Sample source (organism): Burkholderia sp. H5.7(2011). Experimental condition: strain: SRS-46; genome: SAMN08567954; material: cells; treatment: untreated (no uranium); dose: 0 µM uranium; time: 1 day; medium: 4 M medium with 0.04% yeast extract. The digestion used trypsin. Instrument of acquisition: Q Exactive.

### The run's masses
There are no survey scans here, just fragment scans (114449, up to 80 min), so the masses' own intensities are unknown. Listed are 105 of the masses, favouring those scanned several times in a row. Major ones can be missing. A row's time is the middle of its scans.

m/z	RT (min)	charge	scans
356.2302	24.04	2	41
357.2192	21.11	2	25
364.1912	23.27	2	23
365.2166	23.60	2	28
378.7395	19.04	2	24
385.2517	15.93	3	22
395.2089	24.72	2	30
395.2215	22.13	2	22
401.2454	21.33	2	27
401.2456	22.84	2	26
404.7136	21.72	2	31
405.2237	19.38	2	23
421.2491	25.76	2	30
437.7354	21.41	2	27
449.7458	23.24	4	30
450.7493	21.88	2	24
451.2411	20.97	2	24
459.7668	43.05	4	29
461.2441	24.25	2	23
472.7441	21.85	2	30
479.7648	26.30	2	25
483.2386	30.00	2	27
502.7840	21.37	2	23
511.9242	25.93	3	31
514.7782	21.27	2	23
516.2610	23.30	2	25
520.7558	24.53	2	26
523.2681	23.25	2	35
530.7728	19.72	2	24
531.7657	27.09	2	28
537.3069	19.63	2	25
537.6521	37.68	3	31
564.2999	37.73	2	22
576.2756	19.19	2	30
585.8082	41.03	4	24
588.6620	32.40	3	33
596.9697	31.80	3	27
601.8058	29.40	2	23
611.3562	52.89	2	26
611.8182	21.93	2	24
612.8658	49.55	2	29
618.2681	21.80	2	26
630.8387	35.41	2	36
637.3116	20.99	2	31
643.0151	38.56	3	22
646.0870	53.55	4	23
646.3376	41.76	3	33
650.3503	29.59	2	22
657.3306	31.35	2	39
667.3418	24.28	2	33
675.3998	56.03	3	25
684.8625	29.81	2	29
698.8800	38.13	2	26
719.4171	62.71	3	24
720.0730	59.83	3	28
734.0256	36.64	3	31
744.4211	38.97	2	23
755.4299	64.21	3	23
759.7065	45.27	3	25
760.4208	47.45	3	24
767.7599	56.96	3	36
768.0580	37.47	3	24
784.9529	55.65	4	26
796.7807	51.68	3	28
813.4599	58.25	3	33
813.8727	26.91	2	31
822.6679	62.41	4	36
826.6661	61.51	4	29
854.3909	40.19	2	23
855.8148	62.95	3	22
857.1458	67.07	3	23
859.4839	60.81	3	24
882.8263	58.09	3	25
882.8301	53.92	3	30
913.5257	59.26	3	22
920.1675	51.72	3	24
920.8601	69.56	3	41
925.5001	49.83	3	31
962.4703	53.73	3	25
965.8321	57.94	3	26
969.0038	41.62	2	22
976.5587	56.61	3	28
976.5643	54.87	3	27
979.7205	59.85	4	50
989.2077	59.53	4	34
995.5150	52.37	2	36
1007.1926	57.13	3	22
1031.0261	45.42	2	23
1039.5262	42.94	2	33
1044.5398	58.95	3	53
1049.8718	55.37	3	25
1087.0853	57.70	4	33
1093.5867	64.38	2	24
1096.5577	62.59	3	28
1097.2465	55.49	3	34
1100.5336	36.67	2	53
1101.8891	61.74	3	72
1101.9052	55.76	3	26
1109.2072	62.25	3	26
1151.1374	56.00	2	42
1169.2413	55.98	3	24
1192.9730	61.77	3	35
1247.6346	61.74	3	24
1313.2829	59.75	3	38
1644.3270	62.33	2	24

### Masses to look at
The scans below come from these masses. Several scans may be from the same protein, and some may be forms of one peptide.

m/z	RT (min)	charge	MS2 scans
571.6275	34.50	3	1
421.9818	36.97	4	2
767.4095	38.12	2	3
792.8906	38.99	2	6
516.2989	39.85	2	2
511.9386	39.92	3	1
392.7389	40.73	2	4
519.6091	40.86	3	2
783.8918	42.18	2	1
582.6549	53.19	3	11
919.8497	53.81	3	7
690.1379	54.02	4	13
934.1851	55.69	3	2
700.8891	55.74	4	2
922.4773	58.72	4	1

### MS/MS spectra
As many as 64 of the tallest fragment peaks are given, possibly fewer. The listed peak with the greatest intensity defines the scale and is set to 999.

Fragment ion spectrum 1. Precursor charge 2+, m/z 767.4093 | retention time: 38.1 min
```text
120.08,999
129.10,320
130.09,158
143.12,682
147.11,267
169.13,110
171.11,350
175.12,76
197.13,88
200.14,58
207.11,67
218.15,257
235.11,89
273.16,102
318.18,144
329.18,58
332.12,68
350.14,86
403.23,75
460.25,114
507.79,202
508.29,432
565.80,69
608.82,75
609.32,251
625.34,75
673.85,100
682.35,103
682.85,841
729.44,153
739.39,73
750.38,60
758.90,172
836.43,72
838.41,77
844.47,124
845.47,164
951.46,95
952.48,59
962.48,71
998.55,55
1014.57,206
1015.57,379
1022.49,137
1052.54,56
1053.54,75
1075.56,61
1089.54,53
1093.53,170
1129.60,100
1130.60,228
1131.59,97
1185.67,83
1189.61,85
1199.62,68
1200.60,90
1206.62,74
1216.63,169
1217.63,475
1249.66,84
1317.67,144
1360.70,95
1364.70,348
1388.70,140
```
Candidate: GIFSDGIDRLGGQAK 0.99
Source protein: Curli production assembly protein CsgG (WJ33_07735, A0A103QPH8, Burkholderia ubonensis)
Identified fragments:
120.08	immonium F
129.10	y1-H2O
130.09	y1-NH3
143.12	a2
147.11	y1
171.11	b2
200.14	y2-H2O
207.11	int(FS-CO)
218.15	y2
235.11	int(FS)
318.18	b3
329.18	y3-NH3
332.12	int(FSD-H2O)
350.14	int(FSD)
403.23	y4
460.25	y5
507.79	y10++
608.82	y12++
682.35	y13++
729.44	y7
758.90	p-NH3++
844.47	y8
1014.57	y10
1129.60	y11
1131.59	b11
1216.63	y12

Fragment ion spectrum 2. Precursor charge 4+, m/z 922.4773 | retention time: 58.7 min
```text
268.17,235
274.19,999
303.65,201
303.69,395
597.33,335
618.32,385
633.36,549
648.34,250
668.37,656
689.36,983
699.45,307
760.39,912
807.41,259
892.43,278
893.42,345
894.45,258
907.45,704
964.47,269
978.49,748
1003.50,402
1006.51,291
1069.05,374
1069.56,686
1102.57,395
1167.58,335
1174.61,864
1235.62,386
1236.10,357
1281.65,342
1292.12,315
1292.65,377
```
Candidate: VFLTDVADAAVLDAFAQELNAGHAAPVAFAATQDVR isolated at M+2 0.45; VFVTDIADAAVLDAFAQELNAGHAAPVAFAATQDVR isolated at M+2 0.45; something unlisted 0.10
The fragments do not clearly separate these candidates.
Source protein: 3-beta hydroxysteroid dehydrogenase (WK57_25465, A0AA40R4A4, Burkholderia ubonensis), if the peptide is right
Identified fragments for the first candidate:
268.17	int(APV)
274.19	y2
618.32	y5
689.36	y6
760.39	y7
907.45	y8
978.49	y9
1003.50	b10
1069.05	y21++
1102.57	b11
1174.61	y11
1235.62	y24++

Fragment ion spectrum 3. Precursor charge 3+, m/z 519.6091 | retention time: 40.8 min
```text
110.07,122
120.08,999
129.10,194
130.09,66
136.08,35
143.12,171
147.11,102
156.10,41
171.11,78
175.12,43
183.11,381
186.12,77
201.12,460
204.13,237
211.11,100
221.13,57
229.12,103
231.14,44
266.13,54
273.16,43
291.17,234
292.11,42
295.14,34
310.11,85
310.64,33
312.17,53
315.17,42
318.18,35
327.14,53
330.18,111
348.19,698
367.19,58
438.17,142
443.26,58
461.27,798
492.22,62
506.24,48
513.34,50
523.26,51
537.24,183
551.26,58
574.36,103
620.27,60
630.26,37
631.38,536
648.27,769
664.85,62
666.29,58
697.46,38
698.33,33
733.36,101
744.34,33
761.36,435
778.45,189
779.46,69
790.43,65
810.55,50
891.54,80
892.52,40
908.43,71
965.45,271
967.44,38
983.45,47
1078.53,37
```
Candidate: EVGDHQLFGILGSGK 0.99
Source protein: Curli production assembly protein CsgG (WJ33_07735, A0A103QPH8, Burkholderia ubonensis)
Identified fragments:
110.07	immonium H
120.08	immonium F
129.10	y1-H2O
130.09	y1-NH3
143.12	int(GI-CO)
147.11	y1
171.11	int(GI)
186.12	y2-H2O
201.12	a2
204.13	y2
211.11	b2-H2O
229.12	b2
231.14	y5++
266.13	int(HQ)
273.16	y3-H2O
291.17	y3
310.11	int(GDH)
315.17	int(LGSG)
318.18	int(LFG)
330.18	y4-H2O
348.19	y4
438.17	int(GDHQ)
443.26	y5-H2O
461.27	y5
574.36	y6
631.38	y7
648.27	b6-H2O
664.85	y13++
666.29	b6
761.36	b7-H2O
778.45	y8
908.43	b8-H2O
965.45	b9-H2O
983.45	b9
1078.53	b10-H2O

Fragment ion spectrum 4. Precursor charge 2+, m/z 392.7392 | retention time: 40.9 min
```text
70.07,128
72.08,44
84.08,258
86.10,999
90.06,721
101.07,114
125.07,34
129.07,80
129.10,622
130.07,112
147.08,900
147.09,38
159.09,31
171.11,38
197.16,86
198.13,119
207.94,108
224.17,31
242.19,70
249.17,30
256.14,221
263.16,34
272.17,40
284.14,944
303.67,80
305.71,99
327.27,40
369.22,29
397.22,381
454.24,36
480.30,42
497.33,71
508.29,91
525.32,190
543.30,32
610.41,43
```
Candidate: KLPWIGA 0.99
Source protein: Rhodanese domain-containing protein (NCTC10661_06030, A0AAE8T693, Burkholderia cepacia)
Identified fragments:
70.07	immonium P
84.08	immonium K-NH3
86.10	immonium L/I
90.06	y1
129.07	y2-H2O
147.08	y2
159.09	immonium W
171.11	int(IG)
224.17	b2-H2O
242.19	b2
256.14	int(PW-CO)
263.16	b4++
284.14	int(PW)
397.22	int(LPW)
497.33	a4
508.29	b4-NH3
525.32	b4

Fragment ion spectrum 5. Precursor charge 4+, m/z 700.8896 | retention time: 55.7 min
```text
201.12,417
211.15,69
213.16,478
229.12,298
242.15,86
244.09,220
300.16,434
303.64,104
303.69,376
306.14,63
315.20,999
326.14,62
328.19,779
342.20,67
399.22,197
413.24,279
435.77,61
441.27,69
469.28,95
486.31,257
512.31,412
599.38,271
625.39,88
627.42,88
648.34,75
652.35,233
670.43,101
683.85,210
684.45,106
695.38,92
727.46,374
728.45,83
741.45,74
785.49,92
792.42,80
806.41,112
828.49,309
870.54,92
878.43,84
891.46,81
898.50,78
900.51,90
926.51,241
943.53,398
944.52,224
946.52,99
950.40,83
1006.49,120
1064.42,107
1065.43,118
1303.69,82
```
Candidate: VLDLAIQEAVNHLVDQVDAGTLK[+43.0058]PAK 0.40; something unlisted 0.60
Source protein: a variant or close relative of Curli production assembly protein CsgG (WJ33_07735, A0A103QPH8, Burkholderia ubonensis), if the peptide is right
Identified fragments:
201.12	y2-NH3
213.16	b2
229.12	int(LD)
242.15	int(IQ)
244.09	int(DQ)
300.16	int(DLA)
315.20	y3
328.19	b3
342.20	y6-NH3++
413.24	int(LDLA)
441.27	b4
469.28	y4-NH3
486.31	y4
512.31	b5
599.38	y5
625.39	b6
652.35	b12++
828.49	y8
926.51	y9-NH3
943.53	y9
1303.69	b12

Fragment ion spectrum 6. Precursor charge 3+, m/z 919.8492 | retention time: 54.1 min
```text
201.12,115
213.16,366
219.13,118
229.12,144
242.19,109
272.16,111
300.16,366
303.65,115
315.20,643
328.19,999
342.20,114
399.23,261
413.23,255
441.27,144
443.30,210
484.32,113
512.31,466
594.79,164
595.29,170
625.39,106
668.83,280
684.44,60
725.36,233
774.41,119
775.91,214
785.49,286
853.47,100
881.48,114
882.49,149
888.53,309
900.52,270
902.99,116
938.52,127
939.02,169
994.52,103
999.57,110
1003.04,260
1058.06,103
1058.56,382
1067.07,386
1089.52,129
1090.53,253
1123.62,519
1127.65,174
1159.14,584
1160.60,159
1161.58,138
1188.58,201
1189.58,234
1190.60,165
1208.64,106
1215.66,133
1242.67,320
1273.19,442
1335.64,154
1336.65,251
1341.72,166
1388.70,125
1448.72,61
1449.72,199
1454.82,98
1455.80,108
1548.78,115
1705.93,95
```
Candidate: VLDLAIQEAVNHLVDQVDAGTLKPAK 0.99
Source protein: a variant or close relative of Curli production assembly protein CsgG (WJ33_07735, A0A103QPH8, Burkholderia ubonensis)
Identified fragments:
201.12	y2-NH3
213.16	b2
229.12	int(LD)
242.19	int(LK)
272.16	int(GTL)
300.16	int(DLA)
315.20	y3
328.19	b3
342.20	int(LDL)
441.27	b4
443.30	y4
484.32	a5
512.31	b5
625.39	b6
785.49	y8
853.47	y16++
882.49	b8
900.52	y9
902.99	y17++
938.52	y18++
939.02	y18++ isotope
994.52	y19-NH3++
999.57	y10
1003.04	y19++
1058.06	y20-H2O++
1058.56	y20-NH3++
1067.07	y20++
1123.62	y21++
1127.65	y11
1159.14	y22++
1215.66	y23++
1242.67	y12
1273.19	y24++
1341.72	y13
1454.82	y14
1705.93	y16

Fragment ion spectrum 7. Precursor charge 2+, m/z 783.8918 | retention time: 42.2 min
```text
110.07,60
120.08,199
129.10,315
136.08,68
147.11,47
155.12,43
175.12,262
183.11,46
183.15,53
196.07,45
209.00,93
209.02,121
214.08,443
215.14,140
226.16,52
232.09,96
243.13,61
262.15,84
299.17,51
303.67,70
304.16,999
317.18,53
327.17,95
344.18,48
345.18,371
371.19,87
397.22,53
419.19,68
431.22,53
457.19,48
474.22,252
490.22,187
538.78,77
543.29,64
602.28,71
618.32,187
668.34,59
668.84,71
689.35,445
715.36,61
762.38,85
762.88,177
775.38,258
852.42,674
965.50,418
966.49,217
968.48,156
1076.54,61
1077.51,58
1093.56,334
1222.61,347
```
Candidate: [+57.0215]-STLDQLYAKADER 0.45; STLD[+57.0215]QLYAKADER 0.30; something unlisted 0.25
The fragments leave the site open.
Source protein: Rhodanese domain-containing protein (NCTC10661_06030, A0AAE8T693, Burkholderia cepacia), if the peptide is right
Identified fragments for the first candidate:
136.08	immonium Y
175.12	y1
215.14	int(TL)
304.16	y2
345.18	y6++
419.19	y3
474.22	b4
490.22	y4
538.78	y9-NH3++
602.28	b5
618.32	y5
689.35	y6
715.36	b6
775.38	p-NH3++
852.42	y7
965.50	y8
1076.54	y9-NH3
1093.56	y9

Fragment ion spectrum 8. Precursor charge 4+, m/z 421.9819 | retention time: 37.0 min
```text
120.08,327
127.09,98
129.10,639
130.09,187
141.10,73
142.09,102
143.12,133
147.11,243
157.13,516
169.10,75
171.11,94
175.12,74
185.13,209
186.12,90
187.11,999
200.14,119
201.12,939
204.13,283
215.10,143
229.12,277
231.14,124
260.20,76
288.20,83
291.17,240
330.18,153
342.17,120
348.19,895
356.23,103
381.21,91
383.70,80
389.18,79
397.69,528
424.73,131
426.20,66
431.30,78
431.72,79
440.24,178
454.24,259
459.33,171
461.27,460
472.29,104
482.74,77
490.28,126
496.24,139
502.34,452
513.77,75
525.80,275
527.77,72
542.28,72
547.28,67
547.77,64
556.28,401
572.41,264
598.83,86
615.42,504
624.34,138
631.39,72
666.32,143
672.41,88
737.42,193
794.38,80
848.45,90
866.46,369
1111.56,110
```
Relative to scan 3, the neutral mass is about 128.09 Da heavier. Shared peaks include that scan's y1, y2, y3, y4, y5 and y5++. Moved by the same mass: scan 3's b6 to 794.38 (b7 here), b9 to 1111.56 (b10 here).
Candidate: KEVGDHQLFGILGSGK 0.99
Source protein: Curli production assembly protein CsgG (WJ33_07735, A0A103QPH8, Burkholderia ubonensis)
Identified fragments:
120.08	immonium F
129.10	y1-H2O
130.09	y1-NH3
143.12	int(GI-CO)
147.11	y1
171.11	int(GI)
186.12	y2-H2O
187.11	y2-NH3
201.12	int(EV-CO)
204.13	y2
229.12	int(EV)
231.14	y5++
291.17	y3
330.18	y4-H2O
348.19	y4
381.21	y8-NH3++
389.18	b7-NH3++
397.69	b7++
454.24	b8++
461.27	y5
527.77	b9++
547.28	b10-H2O++
547.77	b10-NH3++
556.28	b10++
666.32	b6
794.38	b7
1111.56	b10

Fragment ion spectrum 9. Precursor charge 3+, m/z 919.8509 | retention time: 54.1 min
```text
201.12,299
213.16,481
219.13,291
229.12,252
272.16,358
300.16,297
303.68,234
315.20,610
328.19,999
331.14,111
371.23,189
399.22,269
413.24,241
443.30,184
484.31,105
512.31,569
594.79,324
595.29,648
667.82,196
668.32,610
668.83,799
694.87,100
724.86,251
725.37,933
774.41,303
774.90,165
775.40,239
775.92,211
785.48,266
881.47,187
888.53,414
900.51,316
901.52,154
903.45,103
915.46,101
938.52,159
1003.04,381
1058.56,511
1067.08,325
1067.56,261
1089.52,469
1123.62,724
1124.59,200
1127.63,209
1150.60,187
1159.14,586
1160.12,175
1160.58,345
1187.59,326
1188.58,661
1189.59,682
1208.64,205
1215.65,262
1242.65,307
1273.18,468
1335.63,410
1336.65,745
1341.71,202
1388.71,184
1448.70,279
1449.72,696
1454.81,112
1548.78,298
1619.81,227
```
The same precursor as scan 6 and at about the same time. Shared peaks include that scan's y14, y18++, y19++, y20++, y21++, y22++, y23++ and y24++.
Candidate: VLDLAIQEAVNHLVDQVDAGTLKPAK 0.99
Source protein: a variant or close relative of Curli production assembly protein CsgG (WJ33_07735, A0A103QPH8, Burkholderia ubonensis)
Identified fragments:
201.12	y2-NH3
213.16	b2
272.16	int(GTL)
300.16	int(DLA)
315.20	y3
328.19	b3
413.24	int(LDLA)
443.30	y4
484.31	a5
512.31	b5
785.48	y8
900.51	y9
938.52	y18++
1003.04	y19++
1058.56	y20-NH3++
1067.08	y20++
1123.62	y21++
1127.63	y11
1150.60	y22-NH3++
1159.14	y22++
1215.65	y23++
1242.65	y12
1273.18	y24++
1341.71	y13
1454.81	y14

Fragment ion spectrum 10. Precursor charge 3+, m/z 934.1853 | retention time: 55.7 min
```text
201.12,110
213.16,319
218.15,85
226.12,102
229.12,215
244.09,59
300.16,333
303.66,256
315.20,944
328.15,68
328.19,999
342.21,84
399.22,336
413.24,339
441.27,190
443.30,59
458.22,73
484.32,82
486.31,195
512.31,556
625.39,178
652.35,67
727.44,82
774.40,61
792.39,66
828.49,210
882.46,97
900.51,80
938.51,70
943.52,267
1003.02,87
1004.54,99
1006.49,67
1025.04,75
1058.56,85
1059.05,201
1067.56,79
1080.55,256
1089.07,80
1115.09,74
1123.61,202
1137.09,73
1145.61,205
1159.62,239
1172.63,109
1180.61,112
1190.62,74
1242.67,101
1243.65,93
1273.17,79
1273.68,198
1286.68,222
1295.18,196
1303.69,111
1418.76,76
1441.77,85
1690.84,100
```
Candidate: VLDLAIQEAVNHLVDQVDAGTLK[+43.0058]PAK 0.35; something unlisted 0.65
Source protein: a variant or close relative of Curli production assembly protein CsgG (WJ33_07735, A0A103QPH8, Burkholderia ubonensis), if the peptide is right
Identified fragments:
201.12	y2-NH3
213.16	b2
218.15	y2
229.12	int(LD)
244.09	int(DQ)
300.16	int(DLA)
315.20	y3
328.19	b3
342.21	y6-NH3++
441.27	b4
484.32	a5
486.31	y4
512.31	b5
625.39	b6
652.35	b12++
828.49	y8
943.52	y9
1180.61	y22++
1243.65	b23++
1286.68	b12-NH3
1303.69	b12

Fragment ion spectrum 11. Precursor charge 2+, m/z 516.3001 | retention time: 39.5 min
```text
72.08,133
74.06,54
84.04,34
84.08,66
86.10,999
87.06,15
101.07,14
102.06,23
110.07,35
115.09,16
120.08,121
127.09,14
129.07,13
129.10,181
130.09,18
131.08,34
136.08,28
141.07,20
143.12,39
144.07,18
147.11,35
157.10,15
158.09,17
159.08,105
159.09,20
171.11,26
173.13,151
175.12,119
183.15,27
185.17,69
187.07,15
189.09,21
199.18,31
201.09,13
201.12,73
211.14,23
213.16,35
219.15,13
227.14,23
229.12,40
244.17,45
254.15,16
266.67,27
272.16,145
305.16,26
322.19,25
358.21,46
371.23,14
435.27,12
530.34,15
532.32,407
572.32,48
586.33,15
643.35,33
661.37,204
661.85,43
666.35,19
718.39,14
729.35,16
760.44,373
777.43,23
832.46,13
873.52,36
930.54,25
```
Candidate: TGIVEPLFR 0.99
Source protein: 3-beta hydroxysteroid dehydrogenase (WK57_25465, A0AA40R4A4, Burkholderia ubonensis)
Identified fragments:
72.08	immonium V
74.06	a1
84.04	immonium E-H2O
86.10	immonium L/I
102.06	immonium E
120.08	immonium F
131.08	a2
141.07	b2-H2O
143.12	int(GI-CO)
158.09	y1-NH3
159.08	b2
171.11	int(GI)
175.12	y1
183.15	int(PL-CO)
185.17	int(IV-CO)
201.12	int(VE-CO)
211.14	int(PL)
213.16	int(IV)
229.12	int(VE)
244.17	a3
254.15	b3-H2O
266.67	y4++
272.16	b3
305.16	y2-NH3
322.19	y2
358.21	int(PLF)
371.23	b4
435.27	y3
532.32	y4
643.35	y5-H2O
661.37	y5
760.44	y6
873.52	y7
930.54	y8

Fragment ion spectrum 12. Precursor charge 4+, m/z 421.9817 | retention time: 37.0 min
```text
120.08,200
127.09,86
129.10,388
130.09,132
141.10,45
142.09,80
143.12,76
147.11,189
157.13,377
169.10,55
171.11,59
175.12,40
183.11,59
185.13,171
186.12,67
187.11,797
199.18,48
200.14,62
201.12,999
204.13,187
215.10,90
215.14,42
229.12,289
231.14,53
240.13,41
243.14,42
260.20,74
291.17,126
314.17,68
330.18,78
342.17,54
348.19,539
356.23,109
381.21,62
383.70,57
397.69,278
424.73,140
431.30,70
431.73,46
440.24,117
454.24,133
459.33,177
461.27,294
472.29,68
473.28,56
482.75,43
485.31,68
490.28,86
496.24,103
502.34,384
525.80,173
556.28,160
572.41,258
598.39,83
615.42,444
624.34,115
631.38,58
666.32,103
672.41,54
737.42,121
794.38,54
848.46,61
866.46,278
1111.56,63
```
Same precursor as scan 8 and at about the same time. Recurring here: scan 8's b10, b10++, y1, y2, y3, y4, y5 and y5++.
Candidate: KEVGDHQLFGILGSGK 0.99
Source protein: Curli production assembly protein CsgG (WJ33_07735, A0A103QPH8, Burkholderia ubonensis)
Identified fragments:
120.08	immonium F
129.10	y1-H2O
130.09	y1-NH3
147.11	y1
186.12	y2-H2O
187.11	y2-NH3
204.13	y2
231.14	y5++
240.13	b2-H2O
291.17	y3
330.18	y4-H2O
348.19	y4
381.21	y8-NH3++
397.69	b7++
454.24	b8++
461.27	y5
556.28	b10++
631.38	y7
666.32	b6
794.38	b7
1111.56	b10

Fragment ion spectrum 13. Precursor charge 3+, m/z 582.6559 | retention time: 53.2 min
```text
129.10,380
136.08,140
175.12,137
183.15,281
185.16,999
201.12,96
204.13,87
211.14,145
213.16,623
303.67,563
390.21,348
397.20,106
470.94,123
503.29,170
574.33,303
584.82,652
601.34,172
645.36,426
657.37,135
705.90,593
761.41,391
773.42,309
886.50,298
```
Candidate: not identified

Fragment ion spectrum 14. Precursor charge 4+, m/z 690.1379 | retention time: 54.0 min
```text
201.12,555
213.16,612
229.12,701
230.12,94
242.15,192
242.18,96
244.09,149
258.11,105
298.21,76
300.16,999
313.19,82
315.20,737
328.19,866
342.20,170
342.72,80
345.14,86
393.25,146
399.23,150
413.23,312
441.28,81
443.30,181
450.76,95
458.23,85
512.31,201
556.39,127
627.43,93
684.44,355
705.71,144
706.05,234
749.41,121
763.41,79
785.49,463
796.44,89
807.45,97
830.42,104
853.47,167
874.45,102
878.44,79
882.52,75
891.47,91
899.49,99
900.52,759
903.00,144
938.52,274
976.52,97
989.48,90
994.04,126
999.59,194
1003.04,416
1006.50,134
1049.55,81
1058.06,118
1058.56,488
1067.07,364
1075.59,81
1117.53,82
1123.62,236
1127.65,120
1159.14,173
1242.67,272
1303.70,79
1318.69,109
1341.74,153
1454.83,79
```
Same neutral mass as scan 6, in a different charge state and at about the same time. The peaks in common include scan 6's y14, y16++, y17++, y18++, y19++, y20++, y21++ and y22++.
Candidate: VLDLAIQEAVNHLVDQVDAGTLKPAK 0.99
Source protein: a variant or close relative of Curli production assembly protein CsgG (WJ33_07735, A0A103QPH8, Burkholderia ubonensis)
Identified fragments:
201.12	y2-NH3
213.16	b2
229.12	int(LD)
230.12	int(AGT)
242.15	int(IQ)
242.18	int(LK)
244.09	int(DQ)
258.11	int(QE)
298.21	int(LAI)
300.16	int(DLA)
313.19	int(AIQ)
315.20	y3
328.19	b3
342.20	int(LDL)
345.14	int(DAGT)
393.25	y8++
441.28	b4
443.30	y4
450.76	y9++
512.31	b5
556.39	y5
749.41	y21+++
785.49	y8
796.44	y15++
853.47	y16++
882.52	y9-H2O
900.52	y9
903.00	y17++
938.52	y18++
994.04	y19-H2O++
999.59	y10
1003.04	y19++
1058.06	y20-H2O++
1058.56	y20-NH3++
1067.07	y20++
1123.62	y21++
1127.65	y11
1159.14	y22++
1242.67	y12
1303.70	b12
1341.74	y13
1454.83	y14

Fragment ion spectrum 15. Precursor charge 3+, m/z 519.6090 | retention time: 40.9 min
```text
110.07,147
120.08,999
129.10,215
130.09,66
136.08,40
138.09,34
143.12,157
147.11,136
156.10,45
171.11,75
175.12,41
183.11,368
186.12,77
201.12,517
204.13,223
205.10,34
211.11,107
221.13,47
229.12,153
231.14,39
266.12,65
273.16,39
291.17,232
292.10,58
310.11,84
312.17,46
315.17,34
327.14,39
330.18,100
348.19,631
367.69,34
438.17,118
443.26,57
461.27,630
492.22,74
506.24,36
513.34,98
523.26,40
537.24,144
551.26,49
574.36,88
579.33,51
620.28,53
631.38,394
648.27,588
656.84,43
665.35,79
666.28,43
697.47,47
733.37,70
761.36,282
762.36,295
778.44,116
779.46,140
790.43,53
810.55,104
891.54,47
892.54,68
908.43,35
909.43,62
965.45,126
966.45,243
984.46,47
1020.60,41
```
The same precursor as scan 3 and at about the same time. The peaks in common include scan 3's y2, y3, y4, y5, y5++, y6, y7 and y8.
Candidate: EVGDHQLFGILGSGK 0.99
Source protein: Curli production assembly protein CsgG (WJ33_07735, A0A103QPH8, Burkholderia ubonensis)
Identified fragments:
110.07	immonium H
120.08	immonium F
129.10	y1-H2O
130.09	y1-NH3
143.12	int(GI-CO)
147.11	y1
171.11	int(GI)
186.12	y2-H2O
201.12	a2
204.13	y2
205.10	int(FG)
211.11	b2-H2O
229.12	b2
231.14	y5++
266.12	int(HQ)
273.16	y3-H2O
291.17	y3
310.11	int(GDH)
315.17	int(LGSG)
330.18	y4-H2O
348.19	y4
438.17	int(GDHQ)
443.26	y5-H2O
461.27	y5
574.36	y6
631.38	y7
648.27	b6-H2O
666.28	b6
761.36	b7-H2O
778.44	y8
891.54	y9
908.43	b8-H2O
965.45	b9-H2O

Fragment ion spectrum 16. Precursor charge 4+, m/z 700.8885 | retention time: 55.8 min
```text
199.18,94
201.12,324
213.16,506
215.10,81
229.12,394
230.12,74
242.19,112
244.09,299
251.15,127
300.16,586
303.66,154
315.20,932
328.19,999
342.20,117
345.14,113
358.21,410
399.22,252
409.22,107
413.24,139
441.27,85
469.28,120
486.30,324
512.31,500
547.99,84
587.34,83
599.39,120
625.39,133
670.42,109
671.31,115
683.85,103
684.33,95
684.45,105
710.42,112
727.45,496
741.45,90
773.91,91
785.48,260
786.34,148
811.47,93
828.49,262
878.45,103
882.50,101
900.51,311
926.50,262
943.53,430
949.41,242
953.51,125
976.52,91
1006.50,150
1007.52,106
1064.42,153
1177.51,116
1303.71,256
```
Candidate: VLDLAIQEAVNHLVDQVDAGTLK[+43.0058]PAK 0.40; something unlisted 0.60
Source protein: a variant or close relative of Curli production assembly protein CsgG (WJ33_07735, A0A103QPH8, Burkholderia ubonensis), if the peptide is right
Identified fragments:
201.12	y2-NH3
213.16	b2
215.10	int(VD)
229.12	int(LD)
244.09	int(DQ)
251.15	int(HL)
300.16	int(DLA)
315.20	y3
328.19	b3
342.20	y6-NH3++
345.14	int(DAGT)
413.24	int(LDLA)
441.27	b4
469.28	y4-NH3
486.30	y4
512.31	b5
599.39	y5
625.39	b6
811.47	y8-NH3
828.49	y8
882.50	b8
926.50	y9-NH3
943.53	y9
1303.71	b12

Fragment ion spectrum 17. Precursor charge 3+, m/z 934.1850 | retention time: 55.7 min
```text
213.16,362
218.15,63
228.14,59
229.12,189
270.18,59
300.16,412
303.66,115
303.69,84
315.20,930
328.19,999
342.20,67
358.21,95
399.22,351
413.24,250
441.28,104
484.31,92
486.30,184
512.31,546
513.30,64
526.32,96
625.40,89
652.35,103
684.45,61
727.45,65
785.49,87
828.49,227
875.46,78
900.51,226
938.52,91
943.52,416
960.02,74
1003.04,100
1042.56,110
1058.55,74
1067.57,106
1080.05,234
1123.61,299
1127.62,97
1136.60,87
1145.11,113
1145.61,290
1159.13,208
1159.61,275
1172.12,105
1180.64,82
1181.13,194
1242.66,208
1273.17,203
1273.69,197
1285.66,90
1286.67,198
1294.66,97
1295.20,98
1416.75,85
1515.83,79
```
Compared with scan 9, this peptide measures about 43.00 Da heavier. The peaks in common include that scan's b2, b3, b5 and y3. Moved by the same mass, divided by the ion's charge: scan 9's y4 to 486.30, y8 to 828.49, y9 to 943.52, y12 to 1285.66, y18++ to 960.02.
Candidate: VLDLAIQEAVNHLVDQVDAGTLK[+43.0058]PAK 0.90
Source protein: a variant or close relative of Curli production assembly protein CsgG (WJ33_07735, A0A103QPH8, Burkholderia ubonensis)
Identified fragments:
213.16	b2
218.15	y2
228.14	int(QV)
229.12	int(LD)
300.16	int(DLA)
315.20	y3
328.19	b3
342.20	y6-NH3++
413.24	int(LDLA)
441.28	b4
484.31	a5
486.30	y4
512.31	b5
625.40	b6
652.35	b12++
828.49	y8
943.52	y9
960.02	y18++
1080.05	y20-NH3++
1136.60	y21-NH3++
1145.11	y21++
1145.61	y21++ isotope
1172.12	y22-NH3++
1180.64	y22++
1285.66	y12
1286.67	b12-NH3
1515.83	b14

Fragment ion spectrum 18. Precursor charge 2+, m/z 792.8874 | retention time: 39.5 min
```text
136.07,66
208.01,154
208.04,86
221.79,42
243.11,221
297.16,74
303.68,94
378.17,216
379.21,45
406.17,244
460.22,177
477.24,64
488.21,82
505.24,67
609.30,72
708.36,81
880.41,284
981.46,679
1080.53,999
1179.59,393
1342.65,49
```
Candidate: GANYVVTGDVTEFGR 0.99
Source protein: Curli production assembly protein CsgG (WJ33_07735, A0A103QPH8, Burkholderia ubonensis)
Identified fragments:
136.07	immonium Y
243.11	b3
378.17	a4
379.21	y3
406.17	b4
477.24	a5
488.21	b5-NH3
505.24	b5
609.30	y5
708.36	y6
880.41	y8
981.46	y9
1080.53	y10
1179.59	y11
1342.65	y12

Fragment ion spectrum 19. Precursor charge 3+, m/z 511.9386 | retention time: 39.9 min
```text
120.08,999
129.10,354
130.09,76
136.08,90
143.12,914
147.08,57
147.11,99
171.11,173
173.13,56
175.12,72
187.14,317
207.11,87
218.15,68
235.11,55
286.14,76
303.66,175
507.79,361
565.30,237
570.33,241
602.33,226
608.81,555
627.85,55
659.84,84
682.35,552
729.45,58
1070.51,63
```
Same neutral mass as scan 1, at another charge, but 2 min later. The peaks in common include that scan's b2, y1, y2, y10++, y12++ and y13++.
Candidate: GIFSDGIDRLGGQAK 0.99
Source protein: Curli production assembly protein CsgG (WJ33_07735, A0A103QPH8, Burkholderia ubonensis)
Identified fragments:
120.08	immonium F
129.10	y1-H2O
130.09	y1-NH3
143.12	a2
147.11	y1
171.11	b2
207.11	int(FS-CO)
218.15	y2
235.11	int(FS)
286.14	int(DGI)
507.79	y10++
565.30	y11++
608.81	y12++
682.35	y13++

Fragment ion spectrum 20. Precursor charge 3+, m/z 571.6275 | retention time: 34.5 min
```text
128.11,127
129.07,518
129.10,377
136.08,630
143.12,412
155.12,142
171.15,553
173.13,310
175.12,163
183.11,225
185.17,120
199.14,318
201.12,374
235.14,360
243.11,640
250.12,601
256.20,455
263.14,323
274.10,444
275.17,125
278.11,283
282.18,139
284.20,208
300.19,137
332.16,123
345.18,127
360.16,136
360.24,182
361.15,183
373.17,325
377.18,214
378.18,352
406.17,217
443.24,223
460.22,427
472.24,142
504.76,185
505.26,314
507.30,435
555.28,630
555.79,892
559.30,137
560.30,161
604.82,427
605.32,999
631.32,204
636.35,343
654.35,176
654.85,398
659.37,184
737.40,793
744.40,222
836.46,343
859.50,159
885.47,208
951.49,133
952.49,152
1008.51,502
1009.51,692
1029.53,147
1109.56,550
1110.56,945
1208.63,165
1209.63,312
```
Relative to scan 18, this peptide measures about 128.10 Da heavier. Recurring here: scan 18's b3 and b4. Moved by the same mass: that scan's y3 to 507.30 (y4 here), y5 to 737.40 (y6 here), y6 to 836.46 (y7 here), y8 to 1008.51 (y9 here), y9 to 1109.56 (y10 here).
Candidate: GANYVVTGDVTEFGRK 0.99
Source protein: Curli production assembly protein CsgG (WJ33_07735, A0A103QPH8, Burkholderia ubonensis)
Identified fragments:
129.07	b2
129.10	y1-H2O
136.08	immonium Y
243.11	b3
274.10	int(TGD)
282.18	int(VVT-H2O)
300.19	int(VVT)
360.24	y3
373.17	int(VTGD)
377.18	int(NYV)
378.18	a4
406.17	b4
504.76	y9++
507.30	y4
555.28	y10++
604.82	y11++
636.35	y5
654.35	y12++
737.40	y6
836.46	y7
951.49	y8
952.49	y8 isotope
1008.51	y9
1109.56	y10
1208.63	y11

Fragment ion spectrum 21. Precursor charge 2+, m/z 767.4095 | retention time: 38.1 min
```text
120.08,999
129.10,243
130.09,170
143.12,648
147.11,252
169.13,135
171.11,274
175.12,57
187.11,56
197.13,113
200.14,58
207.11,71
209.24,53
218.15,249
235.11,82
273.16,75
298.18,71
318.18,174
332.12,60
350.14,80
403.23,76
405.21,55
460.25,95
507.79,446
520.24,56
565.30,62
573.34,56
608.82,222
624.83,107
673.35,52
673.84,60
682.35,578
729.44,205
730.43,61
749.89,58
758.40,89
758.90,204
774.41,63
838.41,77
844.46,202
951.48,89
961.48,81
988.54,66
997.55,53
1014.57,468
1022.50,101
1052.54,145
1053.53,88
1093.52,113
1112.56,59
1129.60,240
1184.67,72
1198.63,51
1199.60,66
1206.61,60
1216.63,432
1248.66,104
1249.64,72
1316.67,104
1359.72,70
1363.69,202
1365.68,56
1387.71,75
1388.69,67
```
Same precursor as scan 1 and at about the same time. The peaks in common include that scan's y7, y8, y10, y10++, y11, y12, y12++ and y13++.
Candidate: GIFSDGIDRLGGQAK 0.99
Source protein: Curli production assembly protein CsgG (WJ33_07735, A0A103QPH8, Burkholderia ubonensis)
Identified fragments:
120.08	immonium F
129.10	y1-H2O
130.09	y1-NH3
143.12	a2
147.11	y1
171.11	b2
200.14	y2-H2O
207.11	int(FS-CO)
218.15	y2
235.11	int(FS)
318.18	b3
332.12	int(FSD-H2O)
350.14	int(FSD)
403.23	y4
405.21	b4
460.25	y5
507.79	y10++
520.24	b5
565.30	y11++
573.34	y6
608.82	y12++
673.35	y13-H2O++
673.84	y13-NH3++
682.35	y13++
729.44	y7
758.40	p-H2O++
844.46	y8
961.48	b9
997.55	y10-NH3
1014.57	y10
1112.56	y11-NH3
1129.60	y11
1198.63	y12-H2O
1199.60	y12-NH3
1216.63	y12
1316.67	b13
1363.69	y13
1387.71	b14

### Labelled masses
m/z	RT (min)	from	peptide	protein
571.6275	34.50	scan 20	GANYVVTGDVTEFGRK	Curli production assembly protein CsgG (A0A103QPH8)
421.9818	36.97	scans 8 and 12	KEVGDHQLFGILGSGK	Curli production assembly protein CsgG (A0A103QPH8)
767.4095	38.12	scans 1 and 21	GIFSDGIDRLGGQAK	Curli production assembly protein CsgG (A0A103QPH8)
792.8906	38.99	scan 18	GANYVVTGDVTEFGR	Curli production assembly protein CsgG (A0A103QPH8)
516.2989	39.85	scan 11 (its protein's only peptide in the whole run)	TGIVEPLFR	3-beta hydroxysteroid dehydrogenase (A0AA40R4A4) (rests on one peptide)
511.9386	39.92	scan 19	GIFSDGIDRLGGQAK	Curli production assembly protein CsgG (A0A103QPH8)
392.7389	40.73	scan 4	KLPWIGA	Rhodanese domain-containing protein (A0AAE8T693)
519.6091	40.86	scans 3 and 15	EVGDHQLFGILGSGK	Curli production assembly protein CsgG (A0A103QPH8)
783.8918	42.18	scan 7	[+57.0215]-STLDQLYAKADER (only a guess)	Rhodanese domain-containing protein (A0AAE8T693), if the peptide is right
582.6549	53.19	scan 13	unknown	-
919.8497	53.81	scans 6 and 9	VLDLAIQEAVNHLVDQVDAGTLKPAK	a variant or close relative of Curli production assembly protein CsgG (A0A103QPH8)
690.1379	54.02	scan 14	VLDLAIQEAVNHLVDQVDAGTLKPAK	a variant or close relative of Curli production assembly protein CsgG (A0A103QPH8)
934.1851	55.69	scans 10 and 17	VLDLAIQEAVNHLVDQVDAGTLK[+43.0058]PAK	a variant or close relative of Curli production assembly protein CsgG (A0A103QPH8)
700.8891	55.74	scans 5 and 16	VLDLAIQEAVNHLVDQVDAGTLK[+43.0058]PAK (only a guess)	a variant or close relative of Curli production assembly protein CsgG (A0A103QPH8), if the peptide is right
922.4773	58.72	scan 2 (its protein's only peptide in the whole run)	VFLTDVADAAVLDAFAQELNAGHAAPVAFAATQDVR isolated at M+2 (only a guess)	3-beta hydroxysteroid dehydrogenase (A0AA40R4A4), if the peptide is right (rests on one peptide)

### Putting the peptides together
- Scans 1, 3, 6, 8, 9, 12, 14, 15, 17, 18, 19, 20 and 21: 6 peptides of Curli production assembly protein CsgG (WJ33_07735, A0A103QPH8, Burkholderia ubonensis) or of its close relatives. Scans 5, 10 and 16 may belong here too.